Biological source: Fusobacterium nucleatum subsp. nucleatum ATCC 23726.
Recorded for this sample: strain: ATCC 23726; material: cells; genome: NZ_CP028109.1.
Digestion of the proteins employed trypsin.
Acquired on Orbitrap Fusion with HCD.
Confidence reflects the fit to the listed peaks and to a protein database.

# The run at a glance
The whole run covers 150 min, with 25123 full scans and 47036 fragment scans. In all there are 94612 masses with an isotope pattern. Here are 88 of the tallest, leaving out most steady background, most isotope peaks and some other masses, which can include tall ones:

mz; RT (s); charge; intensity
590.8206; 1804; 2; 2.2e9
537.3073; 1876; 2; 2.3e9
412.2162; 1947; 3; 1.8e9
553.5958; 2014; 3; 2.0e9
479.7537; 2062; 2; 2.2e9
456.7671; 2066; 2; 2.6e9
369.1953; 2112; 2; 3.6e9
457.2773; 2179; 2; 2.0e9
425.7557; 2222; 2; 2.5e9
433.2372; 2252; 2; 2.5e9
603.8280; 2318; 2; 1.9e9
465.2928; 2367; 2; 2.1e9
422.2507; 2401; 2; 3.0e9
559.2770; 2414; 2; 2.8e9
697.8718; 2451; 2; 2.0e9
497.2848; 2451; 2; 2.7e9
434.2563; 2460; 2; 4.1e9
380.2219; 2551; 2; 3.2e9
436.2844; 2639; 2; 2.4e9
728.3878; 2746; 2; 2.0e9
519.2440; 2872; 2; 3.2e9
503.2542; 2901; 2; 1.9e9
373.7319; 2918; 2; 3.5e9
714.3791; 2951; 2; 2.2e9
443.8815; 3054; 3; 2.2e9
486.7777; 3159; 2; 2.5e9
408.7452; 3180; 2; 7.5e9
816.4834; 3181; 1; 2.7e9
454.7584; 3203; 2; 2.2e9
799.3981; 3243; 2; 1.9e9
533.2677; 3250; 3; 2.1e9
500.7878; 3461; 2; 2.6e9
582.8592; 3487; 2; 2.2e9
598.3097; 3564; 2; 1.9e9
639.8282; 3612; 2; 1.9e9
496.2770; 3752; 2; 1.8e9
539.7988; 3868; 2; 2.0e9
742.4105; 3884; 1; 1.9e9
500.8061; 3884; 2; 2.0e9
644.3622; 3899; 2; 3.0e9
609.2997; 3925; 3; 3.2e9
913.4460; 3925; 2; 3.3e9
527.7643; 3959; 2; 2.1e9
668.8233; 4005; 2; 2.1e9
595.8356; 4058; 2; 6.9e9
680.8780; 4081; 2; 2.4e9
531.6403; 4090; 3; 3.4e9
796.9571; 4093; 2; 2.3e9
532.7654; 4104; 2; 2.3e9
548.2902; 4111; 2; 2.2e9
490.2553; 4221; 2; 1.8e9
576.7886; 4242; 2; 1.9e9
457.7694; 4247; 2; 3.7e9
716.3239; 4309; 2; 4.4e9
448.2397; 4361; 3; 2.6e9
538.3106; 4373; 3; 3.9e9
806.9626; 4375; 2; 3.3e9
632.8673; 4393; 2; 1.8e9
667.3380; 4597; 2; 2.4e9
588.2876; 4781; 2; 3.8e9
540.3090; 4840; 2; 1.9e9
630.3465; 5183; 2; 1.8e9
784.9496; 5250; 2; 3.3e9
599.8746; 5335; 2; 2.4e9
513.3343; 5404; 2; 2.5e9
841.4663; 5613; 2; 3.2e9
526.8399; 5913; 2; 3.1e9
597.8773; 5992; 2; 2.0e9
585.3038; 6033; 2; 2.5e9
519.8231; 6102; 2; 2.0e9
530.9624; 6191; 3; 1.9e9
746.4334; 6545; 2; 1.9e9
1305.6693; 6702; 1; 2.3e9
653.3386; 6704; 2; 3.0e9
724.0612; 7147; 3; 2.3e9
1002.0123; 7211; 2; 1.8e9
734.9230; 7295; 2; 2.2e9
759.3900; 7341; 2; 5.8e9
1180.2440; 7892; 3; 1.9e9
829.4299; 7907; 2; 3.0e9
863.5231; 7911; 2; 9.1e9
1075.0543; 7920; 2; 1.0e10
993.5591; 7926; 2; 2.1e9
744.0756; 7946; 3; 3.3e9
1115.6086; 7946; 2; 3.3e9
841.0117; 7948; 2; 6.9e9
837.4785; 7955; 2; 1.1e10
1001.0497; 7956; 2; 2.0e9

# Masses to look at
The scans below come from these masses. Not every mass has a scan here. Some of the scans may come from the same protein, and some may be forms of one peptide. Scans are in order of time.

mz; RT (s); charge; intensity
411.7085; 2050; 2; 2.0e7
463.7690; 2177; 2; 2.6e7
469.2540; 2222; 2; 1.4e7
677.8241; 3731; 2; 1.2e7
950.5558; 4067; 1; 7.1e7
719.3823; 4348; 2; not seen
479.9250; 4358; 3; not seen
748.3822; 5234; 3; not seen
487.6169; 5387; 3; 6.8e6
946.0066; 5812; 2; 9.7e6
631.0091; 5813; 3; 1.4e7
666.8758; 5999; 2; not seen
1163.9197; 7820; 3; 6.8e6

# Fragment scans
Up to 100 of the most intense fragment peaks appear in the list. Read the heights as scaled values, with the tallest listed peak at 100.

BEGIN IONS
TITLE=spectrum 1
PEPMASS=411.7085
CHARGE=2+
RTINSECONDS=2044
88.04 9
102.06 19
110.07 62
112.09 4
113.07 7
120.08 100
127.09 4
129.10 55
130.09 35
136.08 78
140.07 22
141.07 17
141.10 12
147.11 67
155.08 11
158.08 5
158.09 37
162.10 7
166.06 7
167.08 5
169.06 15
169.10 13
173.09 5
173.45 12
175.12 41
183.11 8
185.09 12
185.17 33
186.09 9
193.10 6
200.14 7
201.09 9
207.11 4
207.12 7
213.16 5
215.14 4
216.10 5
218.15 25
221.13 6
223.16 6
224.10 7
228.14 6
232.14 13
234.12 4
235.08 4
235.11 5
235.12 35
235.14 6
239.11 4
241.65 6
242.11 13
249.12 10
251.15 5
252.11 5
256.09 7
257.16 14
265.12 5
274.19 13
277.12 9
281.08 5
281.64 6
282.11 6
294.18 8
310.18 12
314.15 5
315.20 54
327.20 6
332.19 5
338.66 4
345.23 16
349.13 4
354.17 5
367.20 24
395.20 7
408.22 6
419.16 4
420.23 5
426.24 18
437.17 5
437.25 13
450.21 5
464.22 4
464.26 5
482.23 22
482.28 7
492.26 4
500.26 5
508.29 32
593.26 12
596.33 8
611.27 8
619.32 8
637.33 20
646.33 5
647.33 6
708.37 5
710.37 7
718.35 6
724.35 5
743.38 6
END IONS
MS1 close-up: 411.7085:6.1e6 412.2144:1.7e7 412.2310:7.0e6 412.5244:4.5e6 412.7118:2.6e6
Identified fragments:
| m/z | ion |
|---|---|
| 136.08 | imm(Y) |
| 175.12 | y1 |
| 158.09 | a2 |
| 508.29 | y4 |
| 637.33 | y5 |
| 102.06 | imm(E) |
| 169.06 | b2-NH3 |
| 257.16 | y2-NH3 |
| 274.19 | y2 |
| 437.25 | y3 |
| 186.09 | b2 |
| 619.32 | y5-H2O |
| 420.23 | y3-NH3 |
| 708.37 | y6 |
| 112.09 | imm(R-NH3) |
ID: NAEAYVR (0.99)
Protein: DNA polymerase III PolC-type (polC, D5RFY0)

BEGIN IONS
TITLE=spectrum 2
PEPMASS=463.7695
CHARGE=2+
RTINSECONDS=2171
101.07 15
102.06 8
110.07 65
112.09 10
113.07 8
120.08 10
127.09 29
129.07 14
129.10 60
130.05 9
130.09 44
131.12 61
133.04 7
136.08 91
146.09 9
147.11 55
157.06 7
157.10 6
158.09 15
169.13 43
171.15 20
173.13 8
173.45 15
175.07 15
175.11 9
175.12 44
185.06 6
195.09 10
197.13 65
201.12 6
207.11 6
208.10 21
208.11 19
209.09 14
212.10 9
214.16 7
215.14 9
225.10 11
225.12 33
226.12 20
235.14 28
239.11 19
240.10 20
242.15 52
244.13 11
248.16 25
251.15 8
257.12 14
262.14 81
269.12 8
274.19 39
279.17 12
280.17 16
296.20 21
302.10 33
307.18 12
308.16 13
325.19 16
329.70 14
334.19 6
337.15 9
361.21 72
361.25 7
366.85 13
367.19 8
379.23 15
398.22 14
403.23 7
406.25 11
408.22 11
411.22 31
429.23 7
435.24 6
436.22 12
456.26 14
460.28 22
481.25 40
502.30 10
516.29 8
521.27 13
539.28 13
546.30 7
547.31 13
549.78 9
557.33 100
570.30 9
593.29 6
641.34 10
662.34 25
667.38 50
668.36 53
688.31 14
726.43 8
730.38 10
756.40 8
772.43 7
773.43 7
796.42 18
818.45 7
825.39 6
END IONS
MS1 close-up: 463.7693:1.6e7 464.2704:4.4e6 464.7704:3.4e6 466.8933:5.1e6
Identified fragments:
| m/z | ion |
|---|---|
| 557.33 | y5 |
| 262.14 | y2 |
| 361.21 | y3 |
| 129.10 | y1-H2O |
| 147.11 | y1 |
| 668.36 | y6-NH3 |
| 242.15 | b2 |
| 667.38 | y6-H2O |
| 130.09 | y1-NH3 |
| 225.12 | b2-NH3 |
| 411.22 | internal PVVD |
| 460.28 | y4 |
| 296.20 | internal PVV |
| 796.42 | y7-NH3 |
| 325.19 | internal QPV |
| 101.07 | imm(Q) |
| 398.22 | y7-H2O²⁺ |
| 279.17 | y5²⁺ |
| 244.13 | y2-H2O |
| 214.16 | a2 |
| 334.19 | y6-H2O²⁺ |
ID: IQQPVVDK (0.99)
Protein: DNA polymerase III PolC-type (polC, D5RFY0)

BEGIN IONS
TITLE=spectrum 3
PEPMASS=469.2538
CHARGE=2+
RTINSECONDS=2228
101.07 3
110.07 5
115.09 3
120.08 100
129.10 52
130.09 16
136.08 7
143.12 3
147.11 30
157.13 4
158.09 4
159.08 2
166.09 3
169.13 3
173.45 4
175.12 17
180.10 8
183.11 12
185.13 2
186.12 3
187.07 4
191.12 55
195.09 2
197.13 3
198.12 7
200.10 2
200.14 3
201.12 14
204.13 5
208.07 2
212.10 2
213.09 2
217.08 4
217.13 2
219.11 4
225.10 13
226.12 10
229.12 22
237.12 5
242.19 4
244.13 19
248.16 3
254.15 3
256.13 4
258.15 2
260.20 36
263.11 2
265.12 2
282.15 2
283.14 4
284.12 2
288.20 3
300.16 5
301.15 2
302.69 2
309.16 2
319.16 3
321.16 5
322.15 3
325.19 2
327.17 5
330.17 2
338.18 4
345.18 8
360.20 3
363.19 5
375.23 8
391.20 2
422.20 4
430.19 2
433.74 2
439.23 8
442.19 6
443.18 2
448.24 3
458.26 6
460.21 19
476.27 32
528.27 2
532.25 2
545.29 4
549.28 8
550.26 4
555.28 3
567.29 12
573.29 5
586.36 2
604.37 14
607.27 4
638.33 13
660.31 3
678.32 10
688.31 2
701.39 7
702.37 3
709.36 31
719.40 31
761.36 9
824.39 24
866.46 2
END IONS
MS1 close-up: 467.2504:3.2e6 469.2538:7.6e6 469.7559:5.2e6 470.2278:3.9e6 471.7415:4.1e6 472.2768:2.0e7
Identified fragments: none
ID: none found

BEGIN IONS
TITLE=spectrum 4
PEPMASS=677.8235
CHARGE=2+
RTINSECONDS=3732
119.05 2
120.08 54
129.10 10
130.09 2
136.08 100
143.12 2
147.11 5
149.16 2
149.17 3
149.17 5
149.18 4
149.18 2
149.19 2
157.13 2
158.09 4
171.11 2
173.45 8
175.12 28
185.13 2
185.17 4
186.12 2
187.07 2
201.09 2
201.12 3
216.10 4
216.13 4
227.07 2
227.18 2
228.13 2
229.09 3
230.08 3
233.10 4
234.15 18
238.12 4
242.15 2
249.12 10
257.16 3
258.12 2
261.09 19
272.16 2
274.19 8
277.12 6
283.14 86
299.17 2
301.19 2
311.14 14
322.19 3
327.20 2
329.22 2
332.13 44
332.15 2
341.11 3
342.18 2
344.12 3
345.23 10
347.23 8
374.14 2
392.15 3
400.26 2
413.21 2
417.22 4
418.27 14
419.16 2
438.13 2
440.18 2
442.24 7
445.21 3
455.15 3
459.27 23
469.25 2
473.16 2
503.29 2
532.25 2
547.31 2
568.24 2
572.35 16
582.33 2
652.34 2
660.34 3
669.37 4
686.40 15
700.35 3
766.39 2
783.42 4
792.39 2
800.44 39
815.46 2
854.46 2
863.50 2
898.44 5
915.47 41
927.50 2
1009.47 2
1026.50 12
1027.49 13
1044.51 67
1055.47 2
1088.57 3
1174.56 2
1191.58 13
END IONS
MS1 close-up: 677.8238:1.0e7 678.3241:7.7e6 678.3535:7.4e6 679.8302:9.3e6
Identified fragments:
| m/z | ion |
|---|---|
| 136.08 | imm(Y) |
| 283.14 | a2 |
| 1044.51 | y9 |
| 120.08 | imm(F) |
| 915.47 | y8 |
| 800.44 | y7 |
| 175.12 | y1 |
| 459.27 | y4 |
| 572.35 | y5 |
| 686.40 | y6 |
| 311.14 | b2 |
| 1191.58 | y10 |
| 1027.49 | y9-NH3 |
| 1026.50 | y9-H2O |
| 345.23 | y3 |
| 249.12 | internal FE-CO |
| 274.19 | y2 |
| 442.24 | y4-NH3 |
| 277.12 | internal FE |
| 898.44 | y8-NH3 |
| 158.09 | y1-NH3 |
| 783.42 | y7-NH3 |
| 669.37 | y6-NH3 |
| 229.09 | internal NN |
| 257.16 | y2-NH3 |
| 230.08 | internal DN |
| 344.12 | internal DNN |
| 392.15 | internal FED |
| 342.18 | internal NNL |
| 228.13 | internal NL |
| 374.14 | internal FED-H2O |
| 473.16 | internal EDNN |
| 171.11 | internal AV |
| 440.18 | b3 |
| 413.21 | internal NLNA |
| 143.12 | internal AV-CO |
| 299.17 | internal LNA |
ID: YFEDNNLNAVR (0.99)
Protein: DNA polymerase III PolC-type (polC, D5RFY0)

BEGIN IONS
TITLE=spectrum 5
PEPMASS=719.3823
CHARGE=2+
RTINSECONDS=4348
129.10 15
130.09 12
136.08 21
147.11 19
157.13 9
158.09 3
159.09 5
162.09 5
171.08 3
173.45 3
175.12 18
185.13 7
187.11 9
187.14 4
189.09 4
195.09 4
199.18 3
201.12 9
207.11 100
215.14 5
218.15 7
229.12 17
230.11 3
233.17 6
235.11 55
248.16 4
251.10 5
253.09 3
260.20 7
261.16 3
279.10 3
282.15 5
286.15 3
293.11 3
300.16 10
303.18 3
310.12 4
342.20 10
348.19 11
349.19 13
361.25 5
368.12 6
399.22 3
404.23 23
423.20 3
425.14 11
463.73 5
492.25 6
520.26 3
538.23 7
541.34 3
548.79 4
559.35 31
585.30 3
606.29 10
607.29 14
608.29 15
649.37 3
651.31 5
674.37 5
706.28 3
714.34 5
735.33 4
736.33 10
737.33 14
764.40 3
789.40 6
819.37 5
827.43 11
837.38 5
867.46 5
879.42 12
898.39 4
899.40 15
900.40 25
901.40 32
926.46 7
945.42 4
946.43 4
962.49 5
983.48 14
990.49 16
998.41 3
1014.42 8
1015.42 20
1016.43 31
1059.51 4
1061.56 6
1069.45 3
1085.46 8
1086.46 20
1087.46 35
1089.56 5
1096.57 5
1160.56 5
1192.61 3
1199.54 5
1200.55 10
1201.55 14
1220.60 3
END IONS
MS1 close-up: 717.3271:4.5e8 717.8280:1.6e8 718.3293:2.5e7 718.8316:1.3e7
Identified fragments:
| m/z | ion |
|---|---|
| 559.35 | y5 |
| 147.11 | y1 |
| 229.12 | b2 |
| 129.10 | y1-H2O |
| 983.48 | y9 |
| 130.09 | y1-NH3 |
| 879.42 | b8 |
| 342.20 | b3 |
| 201.12 | a2 |
| 926.46 | y8 |
| 260.20 | y2 |
| 789.40 | y7 |
| 492.25 | y9²⁺ |
| 463.73 | y8²⁺ |
| 361.25 | y3 |
| 674.37 | y6 |
| 1096.57 | y10 |
| 1160.56 | b11-H2O |
| 548.79 | y10²⁺ |
| 1059.51 | b10-H2O |
| 541.34 | y5-H2O |
| 764.40 | b7 |
| 649.37 | b6 |
ID: LDILGHDDPTTIK (0.99)
Protein: DNA polymerase III PolC-type (polC, D5RFY0)

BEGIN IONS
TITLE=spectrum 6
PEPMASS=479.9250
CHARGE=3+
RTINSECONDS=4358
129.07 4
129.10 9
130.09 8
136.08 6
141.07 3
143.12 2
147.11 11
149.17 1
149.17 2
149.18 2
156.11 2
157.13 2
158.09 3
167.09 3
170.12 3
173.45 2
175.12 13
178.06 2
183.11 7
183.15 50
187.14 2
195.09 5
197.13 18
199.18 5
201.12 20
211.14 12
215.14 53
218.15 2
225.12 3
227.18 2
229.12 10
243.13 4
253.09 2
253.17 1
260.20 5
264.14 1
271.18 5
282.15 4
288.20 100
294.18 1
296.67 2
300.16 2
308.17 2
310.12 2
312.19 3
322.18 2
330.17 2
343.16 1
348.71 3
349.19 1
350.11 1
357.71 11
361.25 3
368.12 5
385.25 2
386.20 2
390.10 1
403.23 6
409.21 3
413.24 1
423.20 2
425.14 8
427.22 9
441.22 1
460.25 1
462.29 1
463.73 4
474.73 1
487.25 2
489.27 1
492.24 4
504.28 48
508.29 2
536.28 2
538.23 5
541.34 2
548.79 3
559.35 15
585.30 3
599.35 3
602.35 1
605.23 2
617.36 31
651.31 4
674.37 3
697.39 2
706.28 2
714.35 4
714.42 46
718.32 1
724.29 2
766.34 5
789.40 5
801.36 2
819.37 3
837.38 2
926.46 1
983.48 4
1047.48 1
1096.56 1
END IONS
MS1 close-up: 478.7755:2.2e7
The same neutral mass as scan 5, in a different charge state and at about the same time. Recurring here: scan 5's y6, y7, y8, y8²⁺, y9, y9²⁺, y10 and y10²⁺.
Identified fragments:
| m/z | ion |
|---|---|
| 201.12 | a2 |
| 559.35 | y5 |
| 147.11 | y1 |
| 229.12 | b2 |
| 129.10 | y1-H2O |
| 130.09 | y1-NH3 |
| 789.40 | y7 |
| 260.20 | y2 |
| 463.73 | y8²⁺ |
| 983.48 | y9 |
| 492.24 | y9²⁺ |
| 361.25 | y3 |
| 674.37 | y6 |
| 548.79 | y10²⁺ |
| 541.34 | y5-H2O |
| 462.29 | y4 |
| 1096.56 | y10 |
| 926.46 | y8 |
ID: LDILGHDDPTTIK (0.90)
Protein: DNA polymerase III PolC-type (polC, D5RFY0)

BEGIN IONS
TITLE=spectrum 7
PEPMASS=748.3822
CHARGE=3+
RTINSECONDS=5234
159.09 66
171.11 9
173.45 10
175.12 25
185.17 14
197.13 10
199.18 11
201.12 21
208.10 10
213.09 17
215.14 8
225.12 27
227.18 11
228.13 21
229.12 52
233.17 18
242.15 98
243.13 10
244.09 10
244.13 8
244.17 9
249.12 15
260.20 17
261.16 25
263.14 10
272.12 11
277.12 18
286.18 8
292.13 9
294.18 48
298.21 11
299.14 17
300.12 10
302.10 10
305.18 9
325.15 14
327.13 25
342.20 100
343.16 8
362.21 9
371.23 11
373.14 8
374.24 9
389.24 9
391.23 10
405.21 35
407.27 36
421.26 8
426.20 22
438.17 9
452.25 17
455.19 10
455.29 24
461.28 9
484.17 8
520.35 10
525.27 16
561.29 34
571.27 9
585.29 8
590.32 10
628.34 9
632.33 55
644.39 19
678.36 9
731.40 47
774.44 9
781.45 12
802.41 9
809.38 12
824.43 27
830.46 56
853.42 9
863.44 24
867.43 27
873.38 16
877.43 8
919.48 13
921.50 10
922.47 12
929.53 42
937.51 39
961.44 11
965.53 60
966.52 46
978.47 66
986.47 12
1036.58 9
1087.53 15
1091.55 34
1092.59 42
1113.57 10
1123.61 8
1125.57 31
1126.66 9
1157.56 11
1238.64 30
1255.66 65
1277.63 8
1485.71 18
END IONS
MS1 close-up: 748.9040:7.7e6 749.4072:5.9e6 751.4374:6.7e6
Identified fragments:
| m/z | ion |
|---|---|
| 159.09 | imm(W) |
| 978.47 | y8 |
| 1091.55 | y9 |
| 867.43 | b9 |
| 175.12 | y1 |
| 863.44 | y7 |
| 201.12 | b2 |
| 371.23 | b4 |
| 961.44 | y8-NH3 |
| 678.36 | y5 |
| 421.26 | y3 |
| 1277.63 | y10 |
ID: ISGLSHGTNVWLN[Deamidated]NAQEFVR (0.95)
Protein: DNA polymerase III PolC-type (polC, D5RFY0)

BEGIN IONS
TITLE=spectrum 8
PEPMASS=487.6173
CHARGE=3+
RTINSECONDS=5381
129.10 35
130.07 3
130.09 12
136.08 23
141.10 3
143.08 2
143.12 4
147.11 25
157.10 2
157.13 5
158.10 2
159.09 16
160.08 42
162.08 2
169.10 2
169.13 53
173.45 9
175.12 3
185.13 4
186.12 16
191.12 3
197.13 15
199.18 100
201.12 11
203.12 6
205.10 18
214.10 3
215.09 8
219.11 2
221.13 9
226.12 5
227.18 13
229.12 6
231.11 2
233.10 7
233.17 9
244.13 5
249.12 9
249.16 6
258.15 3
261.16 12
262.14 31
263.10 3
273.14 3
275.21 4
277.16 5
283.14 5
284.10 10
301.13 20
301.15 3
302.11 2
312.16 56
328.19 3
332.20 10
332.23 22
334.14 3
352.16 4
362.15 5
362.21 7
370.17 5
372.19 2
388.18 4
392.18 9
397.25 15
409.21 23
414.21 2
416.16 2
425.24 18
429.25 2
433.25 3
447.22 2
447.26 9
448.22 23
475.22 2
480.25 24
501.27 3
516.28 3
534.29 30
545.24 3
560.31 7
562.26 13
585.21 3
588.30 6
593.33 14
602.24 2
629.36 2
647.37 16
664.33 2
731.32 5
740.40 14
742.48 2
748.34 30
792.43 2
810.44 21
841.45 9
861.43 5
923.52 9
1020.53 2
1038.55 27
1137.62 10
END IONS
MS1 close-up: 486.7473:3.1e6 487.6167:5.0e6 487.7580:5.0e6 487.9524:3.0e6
Identified fragments:
| m/z | ion |
|---|---|
| 199.18 | a2 |
| 312.16 | internal PVD |
| 129.10 | y1-H2O |
| 534.29 | y5 |
| 1038.55 | y9 |
| 147.11 | y1 |
| 136.08 | imm(Y) |
| 332.23 | y3 |
| 810.44 | y7 |
| 425.24 | internal LPVD |
| 647.37 | y6 |
| 227.18 | b2 |
| 130.09 | y1-NH3 |
| 1137.62 | y10 |
| 392.18 | internal DIY |
| 923.52 | y8 |
| 447.26 | y4 |
| 560.31 | y10-H2O²⁺ |
| 588.30 | internal PVDIY |
| 275.21 | y2 |
| 388.18 | internal SDGK |
| 328.19 | internal VDI |
| 516.28 | y5-H2O |
| 301.15 | internal DGK |
| 792.43 | y7-H2O |
| 1020.53 | y9-H2O |
| 429.25 | y4-H2O |
| 629.36 | y6-H2O |
ID: LLPVDIYLSDGKK (0.99)
Protein: DNA polymerase III PolC-type (polC, D5RFY0)
Likely co-fragmented peptide: MTFLAFDK/2 at m/z 486.75, with b2 233.10, y2 262.14, y3 409.21, y4 480.25, y5 593.33, y6 740.40, y7 841.45

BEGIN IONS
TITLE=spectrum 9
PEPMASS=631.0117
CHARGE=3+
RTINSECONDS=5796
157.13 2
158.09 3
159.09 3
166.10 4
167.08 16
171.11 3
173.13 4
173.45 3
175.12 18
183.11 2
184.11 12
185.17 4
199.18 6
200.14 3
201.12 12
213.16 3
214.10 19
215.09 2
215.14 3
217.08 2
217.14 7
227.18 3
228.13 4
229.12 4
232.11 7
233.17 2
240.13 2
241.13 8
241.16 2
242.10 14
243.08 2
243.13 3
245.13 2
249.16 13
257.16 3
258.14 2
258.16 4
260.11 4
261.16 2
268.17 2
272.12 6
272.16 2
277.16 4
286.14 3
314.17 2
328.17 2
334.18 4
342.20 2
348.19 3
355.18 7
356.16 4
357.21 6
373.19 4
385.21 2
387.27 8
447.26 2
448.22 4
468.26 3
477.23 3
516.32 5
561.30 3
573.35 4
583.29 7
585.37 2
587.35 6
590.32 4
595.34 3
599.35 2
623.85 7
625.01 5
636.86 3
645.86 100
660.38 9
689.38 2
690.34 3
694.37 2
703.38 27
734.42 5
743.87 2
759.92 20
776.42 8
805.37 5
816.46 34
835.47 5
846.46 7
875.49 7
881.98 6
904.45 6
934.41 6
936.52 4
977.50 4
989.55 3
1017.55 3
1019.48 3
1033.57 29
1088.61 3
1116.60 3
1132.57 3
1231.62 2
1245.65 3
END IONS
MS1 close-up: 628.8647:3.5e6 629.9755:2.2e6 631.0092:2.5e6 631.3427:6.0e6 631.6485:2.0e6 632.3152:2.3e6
Identified fragments:
| m/z | ion |
|---|---|
| 645.86 | y11²⁺ |
| 816.46 | y14²⁺ |
| 1033.57 | y9 |
| 703.38 | y12²⁺ |
| 759.92 | y13²⁺ |
| 175.12 | y1 |
| 242.10 | b2-H2O |
| 201.12 | internal ID-CO |
| 387.27 | y3 |
| 355.18 | b3-H2O |
| 217.14 | internal ML-CO |
| 583.29 | b5-H2O |
| 232.11 | a2 |
| 881.98 | y15²⁺ |
| 587.35 | y5 |
| 199.18 | internal LI-CO |
| 734.42 | y6 |
| 625.01 | prec-H2O³⁺ |
| 516.32 | y4 |
| 835.47 | y7 |
| 229.12 | internal ID |
| 356.16 | b3-NH3 |
| 373.19 | b3 |
| 260.11 | b2 |
| 185.17 | internal LV-CO |
| 936.52 | y8 |
| 258.16 | internal TR |
| 257.16 | y2-NH3 |
| 243.13 | internal EL |
| 215.14 | internal EL-CO |
| 158.09 | y1-NH3 |
| 636.86 | y11-H2O²⁺ |
| 595.34 | y10²⁺ |
| 468.26 | b4-H2O |
| 227.18 | internal LI |
| 213.16 | internal LV |
| 314.17 | internal AEL |
| 342.20 | internal LID |
| 217.08 | internal DT |
| 243.08 | b2-NH3 |
| 743.87 | b13-H2O²⁺ |
| 245.13 | internal ML |
| 694.37 | y12-H2O²⁺ |
ID: QMLIDTRPTTFAELVR (0.99)
Protein: DNA polymerase III PolC-type (polC, D5RFY0)

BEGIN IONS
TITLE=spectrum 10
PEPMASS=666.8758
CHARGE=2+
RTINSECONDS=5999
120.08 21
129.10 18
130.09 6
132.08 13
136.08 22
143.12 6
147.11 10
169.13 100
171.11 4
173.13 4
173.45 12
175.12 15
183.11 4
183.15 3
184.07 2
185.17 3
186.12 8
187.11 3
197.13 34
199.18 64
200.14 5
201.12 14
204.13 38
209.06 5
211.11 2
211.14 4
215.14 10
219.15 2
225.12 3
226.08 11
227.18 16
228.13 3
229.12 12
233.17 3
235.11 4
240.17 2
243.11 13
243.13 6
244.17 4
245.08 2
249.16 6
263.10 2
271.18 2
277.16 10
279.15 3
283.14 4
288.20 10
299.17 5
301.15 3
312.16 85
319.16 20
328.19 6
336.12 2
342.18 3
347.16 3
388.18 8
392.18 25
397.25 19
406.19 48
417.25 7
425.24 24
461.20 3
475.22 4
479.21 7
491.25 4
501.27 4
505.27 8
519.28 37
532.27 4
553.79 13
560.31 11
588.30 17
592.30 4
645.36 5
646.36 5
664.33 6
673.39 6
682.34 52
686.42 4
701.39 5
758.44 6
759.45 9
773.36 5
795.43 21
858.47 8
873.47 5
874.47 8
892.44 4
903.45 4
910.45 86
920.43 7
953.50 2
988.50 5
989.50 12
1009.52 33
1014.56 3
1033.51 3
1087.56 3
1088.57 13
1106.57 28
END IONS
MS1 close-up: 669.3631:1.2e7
Compared with scan 8, this peptide measures about 128.09 Da lighter. Shared peaks include that scan's b2 and y1. Shifted by that mass: scan 8's y3 to 204.13 (y2 here), y4 to 319.16 (y3 here), y5 to 406.19 (y4 here), y6 to 519.28 (y5 here), y7 to 682.34 (y6 here).
Identified fragments:
| m/z | ion |
|---|---|
| 169.13 | internal PV-CO |
| 910.45 | y8 |
| 312.16 | internal PVD |
| 199.18 | a2 |
| 682.34 | y6 |
| 406.19 | y4 |
| 204.13 | y2 |
| 519.28 | y5 |
| 197.13 | internal PV |
| 1009.52 | y9 |
| 1106.57 | y10 |
| 392.18 | internal DIY |
| 425.24 | internal LPVD |
| 136.08 | imm(Y) |
| 795.43 | y7 |
| 319.16 | y3 |
| 129.10 | y1-H2O |
| 588.30 | internal PVDIY |
| 227.18 | b2 |
| 201.12 | internal LS |
| 1088.57 | y10-H2O |
| 553.79 | y10²⁺ |
| 229.12 | internal DI |
| 277.16 | internal IY |
| 147.11 | y1 |
| 505.27 | y9²⁺ |
| 186.12 | y2-H2O |
| 388.18 | y4-H2O |
| 479.21 | internal YLSD |
| 249.16 | internal IY-CO |
| 664.33 | y6-H2O |
| 328.19 | internal VDI |
| 130.09 | y1-NH3 |
| 701.39 | internal PVDIYL |
| 501.27 | y5-H2O |
| 183.11 | internal LS-H2O |
| 892.44 | y8-H2O |
| 211.14 | internal LP |
| 173.13 | internal LS-CO |
| 491.25 | internal VDIY |
| 187.11 | y2-NH3 |
| 301.15 | y3-H2O |
| 183.15 | internal LP-CO |
ID: LLPVDIYLSDGK (0.99)
Protein: DNA polymerase III PolC-type (polC, D5RFY0)

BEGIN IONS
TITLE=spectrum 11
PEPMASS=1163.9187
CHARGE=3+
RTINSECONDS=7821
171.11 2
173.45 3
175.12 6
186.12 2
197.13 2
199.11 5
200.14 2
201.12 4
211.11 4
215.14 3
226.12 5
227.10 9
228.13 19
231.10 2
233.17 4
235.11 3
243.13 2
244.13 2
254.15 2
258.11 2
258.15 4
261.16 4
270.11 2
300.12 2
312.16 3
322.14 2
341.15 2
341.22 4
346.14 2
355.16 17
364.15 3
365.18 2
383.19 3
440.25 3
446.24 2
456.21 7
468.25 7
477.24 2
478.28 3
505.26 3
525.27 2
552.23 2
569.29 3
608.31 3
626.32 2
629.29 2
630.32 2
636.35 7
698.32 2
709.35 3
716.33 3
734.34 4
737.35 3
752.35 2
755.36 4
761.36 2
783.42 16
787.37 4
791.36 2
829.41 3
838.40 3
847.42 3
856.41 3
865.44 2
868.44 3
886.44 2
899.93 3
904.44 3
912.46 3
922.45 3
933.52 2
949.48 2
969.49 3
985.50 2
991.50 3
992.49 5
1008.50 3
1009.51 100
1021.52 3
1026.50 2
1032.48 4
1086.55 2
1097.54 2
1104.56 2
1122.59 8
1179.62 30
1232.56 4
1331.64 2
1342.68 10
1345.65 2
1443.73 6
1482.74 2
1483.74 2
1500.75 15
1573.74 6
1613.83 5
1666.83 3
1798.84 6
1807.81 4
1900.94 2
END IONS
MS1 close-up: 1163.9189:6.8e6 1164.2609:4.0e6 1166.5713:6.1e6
Identified fragments:
| m/z | ion |
|---|---|
| 1009.51 | y9 |
| 1179.62 | y11 |
| 355.16 | internal PEQ |
| 783.42 | y7 |
| 1500.75 | y14 |
| 1342.68 | y12 |
| 227.10 | internal PE |
| 456.21 | internal TPEQ |
| 468.25 | internal PEQI |
| 636.35 | y6 |
| 1443.73 | y13 |
| 175.12 | y1 |
| 992.49 | y9-NH3 |
| 199.11 | internal TP |
| 1613.83 | y15 |
| 261.16 | b2 |
| 233.17 | a2 |
| 258.15 | internal SLG |
| 734.34 | b7-H2O |
| 201.12 | internal SL |
| 912.46 | y8 |
| 505.26 | y9²⁺ |
| 991.50 | y9-H2O |
| 904.44 | b9-H2O |
| 1021.52 | b10 |
| 478.28 | y4 |
| 847.42 | b8-H2O |
| 922.45 | b9 |
| 235.11 | internal FS |
| 215.14 | internal EI-CO |
| 1483.74 | y14-H2O+i |
| 258.11 | internal EQ |
| 322.14 | internal FSS |
| 1104.56 | b11-H2O |
| 626.32 | internal PEQIGT |
| 525.27 | internal PEQIG |
| 752.35 | b7 |
| 243.13 | internal EI |
| 1900.94 | y18 |
| 171.11 | internal LG |
| 865.44 | b8 |
| 1482.74 | y14-H2O |
| 231.10 | internal TE |
ID: IFSSTESLGVTPEQIGTEIGTYGIPEFGTGFVR (0.99)
Protein: DNA polymerase III PolC-type (polC, D5RFY0)

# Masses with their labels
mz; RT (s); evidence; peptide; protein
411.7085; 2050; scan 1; NAEAYVR; polC
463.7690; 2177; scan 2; IQQPVVDK; polC
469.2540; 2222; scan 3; unassigned; -
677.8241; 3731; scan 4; YFEDNNLNAVR; polC
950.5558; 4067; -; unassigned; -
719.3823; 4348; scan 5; LDILGHDDPTTIK; polC
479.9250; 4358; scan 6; LDILGHDDPTTIK; polC
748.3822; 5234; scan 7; ISGLSHGTNVWLN[Deamidated]NAQEFVR; polC
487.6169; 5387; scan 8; LLPVDIYLSDGKK; polC
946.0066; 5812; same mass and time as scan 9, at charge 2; QMLIDTRPTTFAELVR; polC
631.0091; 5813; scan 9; QMLIDTRPTTFAELVR; polC
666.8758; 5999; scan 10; LLPVDIYLSDGK; polC
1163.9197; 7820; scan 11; IFSSTESLGVTPEQIGTEIGTYGIPEFGTGFVR; polC

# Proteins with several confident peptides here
- Scans 1, 2, 4, 5, 6, 7, 8, 9, 10 and 11: 9 peptides of DNA polymerase III PolC-type (polC, D5RFY0). These scans cover residues 1019-1025, 1027-1037, 1104-1116, 1139-1207, 1369-1381 and 1428-1435 of its 1454 residues.